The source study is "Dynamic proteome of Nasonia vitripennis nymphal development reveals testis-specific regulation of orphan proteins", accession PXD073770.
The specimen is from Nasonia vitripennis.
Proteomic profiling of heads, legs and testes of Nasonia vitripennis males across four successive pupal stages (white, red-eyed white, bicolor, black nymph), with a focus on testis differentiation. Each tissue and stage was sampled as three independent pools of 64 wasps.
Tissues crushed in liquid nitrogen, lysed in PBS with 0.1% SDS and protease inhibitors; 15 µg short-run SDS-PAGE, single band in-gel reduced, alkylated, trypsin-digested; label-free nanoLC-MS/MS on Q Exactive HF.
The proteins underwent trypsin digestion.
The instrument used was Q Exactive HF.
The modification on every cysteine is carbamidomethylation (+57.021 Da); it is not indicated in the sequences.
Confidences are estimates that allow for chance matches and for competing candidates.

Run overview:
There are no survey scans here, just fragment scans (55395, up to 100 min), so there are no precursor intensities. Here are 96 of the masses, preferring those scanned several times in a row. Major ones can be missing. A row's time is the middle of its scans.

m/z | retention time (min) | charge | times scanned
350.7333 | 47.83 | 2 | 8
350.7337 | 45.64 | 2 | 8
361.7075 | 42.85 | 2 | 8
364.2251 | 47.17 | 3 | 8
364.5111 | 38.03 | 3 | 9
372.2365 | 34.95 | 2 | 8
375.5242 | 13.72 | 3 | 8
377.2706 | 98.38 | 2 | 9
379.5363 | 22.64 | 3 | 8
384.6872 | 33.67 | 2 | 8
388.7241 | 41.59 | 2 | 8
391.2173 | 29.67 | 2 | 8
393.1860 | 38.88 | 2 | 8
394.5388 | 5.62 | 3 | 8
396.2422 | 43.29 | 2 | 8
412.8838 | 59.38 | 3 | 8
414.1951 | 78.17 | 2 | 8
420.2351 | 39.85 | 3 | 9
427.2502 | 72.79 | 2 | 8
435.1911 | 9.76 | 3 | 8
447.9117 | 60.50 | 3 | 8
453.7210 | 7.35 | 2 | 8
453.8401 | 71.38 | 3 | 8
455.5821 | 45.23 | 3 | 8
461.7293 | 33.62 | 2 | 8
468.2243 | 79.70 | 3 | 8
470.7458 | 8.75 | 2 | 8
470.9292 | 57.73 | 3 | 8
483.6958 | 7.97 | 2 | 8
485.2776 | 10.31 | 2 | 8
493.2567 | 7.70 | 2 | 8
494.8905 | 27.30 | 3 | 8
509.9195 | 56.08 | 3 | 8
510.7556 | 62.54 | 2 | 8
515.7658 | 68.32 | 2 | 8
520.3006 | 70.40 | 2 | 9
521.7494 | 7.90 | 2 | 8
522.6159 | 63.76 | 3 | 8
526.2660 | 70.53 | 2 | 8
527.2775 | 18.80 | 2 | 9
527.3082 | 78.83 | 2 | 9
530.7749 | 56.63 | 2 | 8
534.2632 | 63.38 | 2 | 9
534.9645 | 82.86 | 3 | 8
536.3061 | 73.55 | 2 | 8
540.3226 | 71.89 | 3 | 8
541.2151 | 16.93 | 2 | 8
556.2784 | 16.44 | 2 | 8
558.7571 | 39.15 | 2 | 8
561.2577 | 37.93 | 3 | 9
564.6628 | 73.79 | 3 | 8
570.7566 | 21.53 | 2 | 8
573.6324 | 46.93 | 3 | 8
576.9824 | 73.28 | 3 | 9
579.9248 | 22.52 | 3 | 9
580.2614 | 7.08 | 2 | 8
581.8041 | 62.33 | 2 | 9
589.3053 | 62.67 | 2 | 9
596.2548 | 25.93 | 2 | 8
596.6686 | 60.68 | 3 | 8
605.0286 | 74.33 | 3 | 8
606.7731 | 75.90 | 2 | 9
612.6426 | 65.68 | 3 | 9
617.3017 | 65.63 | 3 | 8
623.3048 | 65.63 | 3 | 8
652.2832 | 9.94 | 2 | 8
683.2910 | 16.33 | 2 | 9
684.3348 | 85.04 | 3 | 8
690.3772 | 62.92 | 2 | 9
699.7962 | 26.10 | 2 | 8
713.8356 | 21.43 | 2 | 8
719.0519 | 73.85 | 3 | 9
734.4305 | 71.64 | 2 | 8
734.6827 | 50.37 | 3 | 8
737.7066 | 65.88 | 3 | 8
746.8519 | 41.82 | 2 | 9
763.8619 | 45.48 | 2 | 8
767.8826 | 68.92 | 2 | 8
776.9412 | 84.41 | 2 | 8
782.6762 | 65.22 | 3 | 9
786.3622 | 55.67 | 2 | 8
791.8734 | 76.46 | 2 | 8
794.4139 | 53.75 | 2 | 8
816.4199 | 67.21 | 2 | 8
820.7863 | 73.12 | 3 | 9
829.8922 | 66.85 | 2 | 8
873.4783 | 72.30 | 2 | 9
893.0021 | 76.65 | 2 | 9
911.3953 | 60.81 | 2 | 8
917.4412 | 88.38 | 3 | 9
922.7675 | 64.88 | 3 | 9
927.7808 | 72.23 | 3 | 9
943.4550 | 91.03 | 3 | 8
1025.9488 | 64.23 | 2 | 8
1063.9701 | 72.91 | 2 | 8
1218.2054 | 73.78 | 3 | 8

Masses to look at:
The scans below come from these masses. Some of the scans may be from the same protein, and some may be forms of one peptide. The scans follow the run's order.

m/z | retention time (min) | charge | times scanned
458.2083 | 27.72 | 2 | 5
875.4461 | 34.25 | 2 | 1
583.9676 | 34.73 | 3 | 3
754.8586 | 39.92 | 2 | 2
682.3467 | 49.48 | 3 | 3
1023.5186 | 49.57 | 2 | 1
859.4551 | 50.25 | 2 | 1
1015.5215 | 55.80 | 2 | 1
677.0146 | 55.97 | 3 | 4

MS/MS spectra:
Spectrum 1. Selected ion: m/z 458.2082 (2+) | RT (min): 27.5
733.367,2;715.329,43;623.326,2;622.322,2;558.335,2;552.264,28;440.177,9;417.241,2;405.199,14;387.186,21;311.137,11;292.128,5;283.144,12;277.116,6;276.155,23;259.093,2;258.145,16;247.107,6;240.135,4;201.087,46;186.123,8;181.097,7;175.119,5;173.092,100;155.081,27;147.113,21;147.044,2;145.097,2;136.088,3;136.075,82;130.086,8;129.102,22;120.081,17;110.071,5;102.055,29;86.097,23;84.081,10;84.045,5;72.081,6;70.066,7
Fragment assignments: {"y1 +K": 147.113, "y2 +E": 276.155, "y3 +E": 405.199, "y4 +F": 552.264, "y5 +Y": 715.329, "b2 +AE": 201.087, "y1-H2O": 129.102, "y1-NH3": 130.086, "y2-H2O": 258.145, "y3-H2O": 387.186, "a2": 173.092, "int EE": 259.093, "int FE": 277.116, "int YF-CO": 283.144, "int YF": 311.137, "imm. E-H2O": 84.045, "imm. K-NH3": 84.081, "imm. E": 102.055, "imm. F": 120.081, "imm. Y": 136.075}
Proposed peptides: {"AEYFEEK": "99%"}
From: Uncharacterized protein (A0A7M7Q8T5)

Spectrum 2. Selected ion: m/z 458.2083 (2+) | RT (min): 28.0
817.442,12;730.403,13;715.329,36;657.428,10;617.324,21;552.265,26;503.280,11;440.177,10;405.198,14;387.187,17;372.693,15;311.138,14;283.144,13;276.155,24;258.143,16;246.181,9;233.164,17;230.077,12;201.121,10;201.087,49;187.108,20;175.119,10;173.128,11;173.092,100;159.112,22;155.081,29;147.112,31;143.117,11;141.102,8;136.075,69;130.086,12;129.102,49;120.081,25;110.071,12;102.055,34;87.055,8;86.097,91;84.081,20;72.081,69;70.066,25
The same precursor as scan 1 and at about the same time. Shared peaks include that scan's b2, y1, y2, y3, y4 and y5.
Fragment assignments: {"y1 +K": 147.112, "y2 +E": 276.155, "y3 +E": 405.198, "y4 +F": 552.265, "y5 +Y": 715.329, "b2 +AE": 201.087, "y1-H2O": 129.102, "y1-NH3": 130.086, "y2-H2O": 258.143, "y3-H2O": 387.187, "a2": 173.092, "int YF-CO": 283.144, "int YF": 311.138, "imm. K-NH3": 84.081, "imm. E": 102.055, "imm. F": 120.081, "imm. Y": 136.075}
Proposed peptides: {"AEYFEEK": "99%"}
From: Uncharacterized protein (A0A7M7Q8T5)
Likely also present: VSLNGAEVK, 2+, precursor 458.76. Ions: b2 187.108, y2 246.181, y5 503.280, y6 617.324, y7 730.403, y8 817.442

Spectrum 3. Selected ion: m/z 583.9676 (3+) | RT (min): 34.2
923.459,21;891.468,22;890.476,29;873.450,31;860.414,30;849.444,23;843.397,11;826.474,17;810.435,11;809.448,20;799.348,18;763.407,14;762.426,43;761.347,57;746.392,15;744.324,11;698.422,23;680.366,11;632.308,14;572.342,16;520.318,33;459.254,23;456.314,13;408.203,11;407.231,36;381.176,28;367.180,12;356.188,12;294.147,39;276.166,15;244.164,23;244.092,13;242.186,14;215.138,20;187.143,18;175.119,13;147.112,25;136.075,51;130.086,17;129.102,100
Fragment assignments: {"y1 +K": 147.112, "y2 +M[+15.9949]": 294.147, "y3 +L": 407.231, "y4 +L": 520.318, "y7 +QNQ": 890.476, "b2 +LK": 242.186, "b5 +EM[+15.9949]N": 632.308, "b6 +E": 761.347, "b6++": 381.176, "b7 +V": 860.414, "y1-H2O": 129.102, "y1-NH3": 130.086, "y4-CH4SO": 456.314, "y6-CH4SO": 698.422, "y7-CH4SO": 826.474, "y7-NH3": 873.450, "b6-NH3": 744.324, "b7-NH3": 843.397, "int NE": 244.092}
Proposed peptides: {"LKEM[+15.9949]NEVQNQLLM[+15.9949]K": "99%"}
From: Uncharacterized protein (A0A7M7Q8T5)
Likely also present: GGHAAYGQGVNYITNPK, 3+, precursor 582.96. Ions: y2 244.164, y4 459.254, y5 572.342, b9 799.348, y7 849.444

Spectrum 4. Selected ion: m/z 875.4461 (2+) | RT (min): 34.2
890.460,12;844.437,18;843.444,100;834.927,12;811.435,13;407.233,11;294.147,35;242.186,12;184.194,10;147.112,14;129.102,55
Same neutral mass as scan 3, in a different charge state and at about the same time. The peaks in common include scan 3's b2, y1, y2 and y3.
Fragment assignments: {"y1 +K": 147.112, "y2 +M[+15.9949]": 294.147, "y3 +L": 407.233, "b2 +LK": 242.186, "y1-H2O": 129.102, "parent-CH4SO++": 843.444}
Proposed peptides: {"LKEM[+15.9949]NEVQNQLLM[+15.9949]K": "90%"}
From: Uncharacterized protein (A0A7M7Q8T5)

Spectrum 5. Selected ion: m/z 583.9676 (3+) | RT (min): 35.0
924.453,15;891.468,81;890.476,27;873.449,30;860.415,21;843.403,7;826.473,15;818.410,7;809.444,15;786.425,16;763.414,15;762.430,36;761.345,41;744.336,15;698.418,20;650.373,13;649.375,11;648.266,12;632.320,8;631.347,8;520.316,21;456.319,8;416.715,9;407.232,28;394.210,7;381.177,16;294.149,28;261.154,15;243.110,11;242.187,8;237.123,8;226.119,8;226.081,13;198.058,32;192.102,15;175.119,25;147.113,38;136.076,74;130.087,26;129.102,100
Same precursor as scan 3. Recurring here: scan 3's b6, b6++, b7, y1, y2, y3, y4 and y7.
Fragment assignments: {"y1 +K": 147.113, "y2 +M[+15.9949]": 294.149, "y3 +L": 407.232, "y4 +L": 520.316, "y7 +QNQ": 890.476, "b2 +LK": 242.187, "b6": 761.345, "b6++": 381.177, "b7 +V": 860.415, "y1-H2O": 129.102, "y1-NH3": 130.087, "y4-CH4SO": 456.319, "y5-NH3": 631.347, "y6-CH4SO": 698.418, "y7-CH4SO": 826.473, "y7-NH3": 873.449, "b7-NH3": 843.403}
Proposed peptides: {"LKEM[+15.9949]NEVQNQLLM[+15.9949]K": "99%"}
From: Uncharacterized protein (A0A7M7Q8T5)

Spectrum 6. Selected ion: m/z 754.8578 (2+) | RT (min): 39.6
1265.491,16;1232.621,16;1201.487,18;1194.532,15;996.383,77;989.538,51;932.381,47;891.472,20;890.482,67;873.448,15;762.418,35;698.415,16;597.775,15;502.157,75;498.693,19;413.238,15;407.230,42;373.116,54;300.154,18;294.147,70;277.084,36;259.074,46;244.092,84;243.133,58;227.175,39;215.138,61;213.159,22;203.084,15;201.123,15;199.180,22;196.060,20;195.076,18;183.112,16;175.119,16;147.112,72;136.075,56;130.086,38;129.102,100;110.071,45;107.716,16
Compared with scan 4, the neutral mass is about 241.18 Da lighter. Shared peaks include scan 4's y1, y2 and y3.
Fragment assignments: {"y1 +K": 147.112, "y2 +M[+15.9949]": 294.147, "y3 +L": 407.230, "y6 +NQL": 762.418, "y7 +Q": 890.482, "y8 +V": 989.538, "y10 +NE": 1232.621, "b2 +EM[+15.9949]": 277.084, "y1-H2O": 129.102, "y1-NH3": 130.086, "y6-CH4SO": 698.415, "y7-NH3": 873.448, "b2-H2O": 259.074, "b3-H2O": 373.116, "b4-H2O": 502.157, "int LL-CO": 199.180, "int LL": 227.175, "int NE": 244.092}
Proposed peptides: {"EM[+15.9949]NEVQNQLLM[+15.9949]K": "99%"}
From: Uncharacterized protein (A0A7M7Q8T5)

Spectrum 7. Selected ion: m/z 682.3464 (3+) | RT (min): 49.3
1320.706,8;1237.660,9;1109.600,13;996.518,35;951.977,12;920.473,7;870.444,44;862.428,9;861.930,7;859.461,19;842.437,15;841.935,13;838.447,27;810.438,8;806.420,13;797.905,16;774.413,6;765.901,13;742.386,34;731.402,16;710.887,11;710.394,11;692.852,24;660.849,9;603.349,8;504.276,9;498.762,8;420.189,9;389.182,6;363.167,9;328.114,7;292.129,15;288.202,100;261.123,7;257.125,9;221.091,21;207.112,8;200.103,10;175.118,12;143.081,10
Fragment assignments: {"y1 +R": 175.118, "y2 +L": 288.202, "y4 +TD": 504.276, "y5 +V": 603.349, "y6 +Q": 731.402, "y7 +Q": 859.461, "y8 +H": 996.518, "y8++": 498.762, "y9 +L": 1109.600, "y10 +Q": 1237.660, "y11++ +M[+15.9949]": 692.852, "y12++ +V": 742.386, "y13++ +Q": 806.420, "y14++ +A": 841.935, "y15++ +G": 870.444, "y16++ +Y": 951.977, "b2 +AA": 143.081, "b4 +YG": 363.167, "y7-NH3": 842.437, "y11-CH4SO": 1320.706, "y11-CH4SO++": 660.849, "y13-CH4SO++": 774.413, "y13-NH3++": 797.905, "y15-CH4SO++": 838.447, "y15-NH3++": 861.930, "int AQ": 200.103, "int YG": 221.091, "int QQ": 257.125, "int AYG": 292.129, "int M[+15.9949]QL": 389.182, "int YGAQ": 420.189, "y15-NH3++ 13C": 862.428}
Proposed peptides: {"AAYGAQVM[+15.9949]QLHQQVTDLR": "99%"}
From: Uncharacterized protein (A0A7M7Q8T5)

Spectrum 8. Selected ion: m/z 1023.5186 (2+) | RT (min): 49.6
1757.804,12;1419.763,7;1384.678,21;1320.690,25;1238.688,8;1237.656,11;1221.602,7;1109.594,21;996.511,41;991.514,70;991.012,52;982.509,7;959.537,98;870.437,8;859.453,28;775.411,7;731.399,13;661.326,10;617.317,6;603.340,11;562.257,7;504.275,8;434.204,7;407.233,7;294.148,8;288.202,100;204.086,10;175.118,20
Fragment assignments: {"y1 +R": 175.118, "y2 +L": 288.202, "y4 +TD": 504.275, "y5 +V": 603.340, "y6 +Q": 731.399, "y7 +Q": 859.453, "y8 +H": 996.511, "y9 +L": 1109.594, "y10 +Q": 1237.656, "y11 +M[+15.9949]": 1384.678, "y15++": 870.437, "b5": 434.204, "b6 +Q": 562.257, "b7 +V": 661.326, "b16": 1757.804, "y11-CH4SO": 1320.690, "y12-CH4SO": 1419.763, "parent-CH4SO++": 991.012, "parent-CH4SO++ 13C": 991.514}
Proposed peptides: {"AAYGAQVM[+15.9949]QLHQQVTDLR isolated at M+1": "99%"}
From: Uncharacterized protein (A0A7M7Q8T5)

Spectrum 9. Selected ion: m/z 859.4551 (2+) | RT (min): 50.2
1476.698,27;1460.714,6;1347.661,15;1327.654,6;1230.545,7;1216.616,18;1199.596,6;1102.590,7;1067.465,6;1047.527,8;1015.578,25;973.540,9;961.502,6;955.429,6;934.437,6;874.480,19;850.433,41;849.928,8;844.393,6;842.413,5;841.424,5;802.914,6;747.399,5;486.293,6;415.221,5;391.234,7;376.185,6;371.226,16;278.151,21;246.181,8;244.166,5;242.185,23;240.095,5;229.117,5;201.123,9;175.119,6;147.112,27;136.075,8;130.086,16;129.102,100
Fragment assignments: {"y1 +K": 147.112, "y2 +M": 278.151, "y3 +L": 391.234, "y7": 874.480, "y8 +V": 973.540, "y9 +E": 1102.590, "y10 +N": 1216.616, "y11 +M": 1347.661, "y12 +E": 1476.698, "y13++ +K": 802.914, "b2 +LK": 242.185, "b3 +E": 371.226, "b11": 1327.654, "y1-H2O": 129.102, "y1-NH3": 130.086, "y10-NH3": 1199.596, "parent-H2O++": 850.433, "int EV-CO": 201.123, "int EV": 229.117}
Proposed peptides: {"LKEMNEVQNQLLMK": "99%"}
From: Uncharacterized protein (A0A7M7Q8T5)

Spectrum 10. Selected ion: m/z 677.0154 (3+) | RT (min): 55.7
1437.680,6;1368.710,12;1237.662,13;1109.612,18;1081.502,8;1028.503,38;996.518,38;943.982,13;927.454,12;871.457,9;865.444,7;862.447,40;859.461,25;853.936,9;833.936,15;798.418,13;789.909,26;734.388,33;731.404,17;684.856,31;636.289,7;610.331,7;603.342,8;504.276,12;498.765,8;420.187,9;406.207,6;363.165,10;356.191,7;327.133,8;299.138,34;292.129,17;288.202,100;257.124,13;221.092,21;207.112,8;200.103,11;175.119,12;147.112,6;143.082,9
Compared with scan 7, this peptide measures about 15.99 Da lighter. Recurring here: scan 7's y4, y5, y6, y7, y8, y8++, y9 and y10. Moved by the same mass, divided by the ion's charge: scan 7's y11++ to 684.856, y12++ to 734.388, y13++ to 798.418, y14++ to 833.936, y15++ to 862.447.
Fragment assignments: {"y1 +R": 175.119, "y2 +L": 288.202, "y4 +TD": 504.276, "y5 +V": 603.342, "y6 +Q": 731.404, "y7 +Q": 859.461, "y8 +H": 996.518, "y8++": 498.765, "y9 +L": 1109.612, "y10 +Q": 1237.662, "y11 +M": 1368.710, "y11++": 684.856, "y12++ +V": 734.388, "y13++ +Q": 798.418, "y14++ +A": 833.936, "y15++ +G": 862.447, "y16++ +Y": 943.982, "b2 +AA": 143.082, "b4 +YG": 363.165, "y10-H2O++": 610.331, "y13-NH3++": 789.909, "y15-NH3++": 853.936, "int AQ": 200.103, "int YG": 221.092, "int QQ": 257.124, "int AYG": 292.129, "int QQV": 356.191, "int YGAQ": 420.187}
Proposed peptides: {"AAYGAQVMQLHQQVTDLR": "99%"}
From: Uncharacterized protein (A0A7M7Q8T5)

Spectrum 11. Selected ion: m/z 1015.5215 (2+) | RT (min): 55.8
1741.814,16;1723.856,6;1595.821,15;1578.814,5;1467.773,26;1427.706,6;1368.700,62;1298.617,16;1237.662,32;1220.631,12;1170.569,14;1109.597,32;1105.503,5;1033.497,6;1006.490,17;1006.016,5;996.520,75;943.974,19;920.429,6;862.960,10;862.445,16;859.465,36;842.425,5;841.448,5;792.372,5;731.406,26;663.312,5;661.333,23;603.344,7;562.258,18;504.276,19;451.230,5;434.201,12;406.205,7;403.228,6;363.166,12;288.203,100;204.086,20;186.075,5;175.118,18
Fragment assignments: {"y1 +R": 175.118, "y2 +L": 288.203, "y3 +D": 403.228, "y4 +T": 504.276, "y5 +V": 603.344, "y6 +Q": 731.406, "y7 +Q": 859.465, "y8 +H": 996.520, "y9 +L": 1109.597, "y10 +Q": 1237.662, "y11 +M": 1368.700, "y12 +V": 1467.773, "y13 +Q": 1595.821, "y15++ +GA": 862.445, "y16++ +Y": 943.974, "b4": 363.166, "b5 +A": 434.201, "b6 +Q": 562.258, "b7 +V": 661.333, "b8 +M": 792.372, "b9 +Q": 920.429, "b10 +L": 1033.497, "b11 +H": 1170.569, "b12 +Q": 1298.617, "b16": 1741.814, "y7-H2O": 841.448, "y7-NH3": 842.425, "y10-NH3": 1220.631, "y13-NH3": 1578.814, "a5": 406.205, "parent-H2O++": 1006.016, "parent-NH3++": 1006.490}
Proposed peptides: {"AAYGAQVMQLHQQVTDLR isolated at M+1": "99%"}
From: Uncharacterized protein (A0A7M7Q8T5)

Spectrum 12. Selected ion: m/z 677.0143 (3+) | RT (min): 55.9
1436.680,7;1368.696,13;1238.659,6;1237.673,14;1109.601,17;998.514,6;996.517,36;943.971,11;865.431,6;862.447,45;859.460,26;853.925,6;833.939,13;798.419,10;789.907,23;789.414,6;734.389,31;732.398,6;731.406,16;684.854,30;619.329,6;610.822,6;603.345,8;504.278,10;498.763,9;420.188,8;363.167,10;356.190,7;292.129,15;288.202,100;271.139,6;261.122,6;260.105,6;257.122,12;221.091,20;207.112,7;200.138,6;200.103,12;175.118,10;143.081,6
Same precursor as scan 10 and at about the same time. The peaks in common include scan 10's y10, y11, y11++, y12++, y13++, y14++, y15++ and y16++.
Fragment assignments: {"y1 +R": 175.118, "y2 +L": 288.202, "y4 +TD": 504.278, "y5 +V": 603.345, "y6 +Q": 731.406, "y7 +Q": 859.460, "y8 +H": 996.517, "y8++": 498.763, "y9 +L": 1109.601, "y10 +Q": 1237.673, "y10++": 619.329, "y11 +M": 1368.696, "y11++": 684.854, "y12++ +V": 734.389, "y13++ +Q": 798.419, "y14++ +A": 833.939, "y15++ +G": 862.447, "y16++ +Y": 943.971, "b2 +AA": 143.081, "b4 +YG": 363.167, "y10-NH3++": 610.822, "y13-H2O++": 789.414, "y13-NH3++": 789.907, "y15-NH3++": 853.925, "int AQ": 200.103, "int YG": 221.091, "int QQ": 257.122, "int MQ": 260.105, "int AYG": 292.129, "int QQV": 356.190, "int YGAQ": 420.188}
Proposed peptides: {"AAYGAQVMQLHQQVTDLR": "99%"}
From: Uncharacterized protein (A0A7M7Q8T5)

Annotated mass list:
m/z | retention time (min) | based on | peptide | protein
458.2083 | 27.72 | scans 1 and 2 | AEYFEEK | Uncharacterized protein (A0A7M7Q8T5)
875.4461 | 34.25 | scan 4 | LKEM[+15.9949]NEVQNQLLM[+15.9949]K | Uncharacterized protein (A0A7M7Q8T5)
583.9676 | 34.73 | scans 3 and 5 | LKEM[+15.9949]NEVQNQLLM[+15.9949]K | Uncharacterized protein (A0A7M7Q8T5)
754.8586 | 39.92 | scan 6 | EM[+15.9949]NEVQNQLLM[+15.9949]K | Uncharacterized protein (A0A7M7Q8T5)
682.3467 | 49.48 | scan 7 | AAYGAQVM[+15.9949]QLHQQVTDLR | Uncharacterized protein (A0A7M7Q8T5)
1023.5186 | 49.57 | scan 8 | AAYGAQVM[+15.9949]QLHQQVTDLR isolated at M+1 | Uncharacterized protein (A0A7M7Q8T5)
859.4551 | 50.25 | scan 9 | LKEMNEVQNQLLMK | Uncharacterized protein (A0A7M7Q8T5)
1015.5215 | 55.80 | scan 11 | AAYGAQVMQLHQQVTDLR isolated at M+1 | Uncharacterized protein (A0A7M7Q8T5)
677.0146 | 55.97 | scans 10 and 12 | AAYGAQVMQLHQQVTDLR | Uncharacterized protein (A0A7M7Q8T5)

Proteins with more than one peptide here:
- Scans 1, 2, 3, 4, 5, 6, 7, 8, 9, 10, 11 and 12: 4 peptides of Uncharacterized protein (A0A7M7Q8T5). These scans cover residues 483-503 and 510-527 of its 668 residues.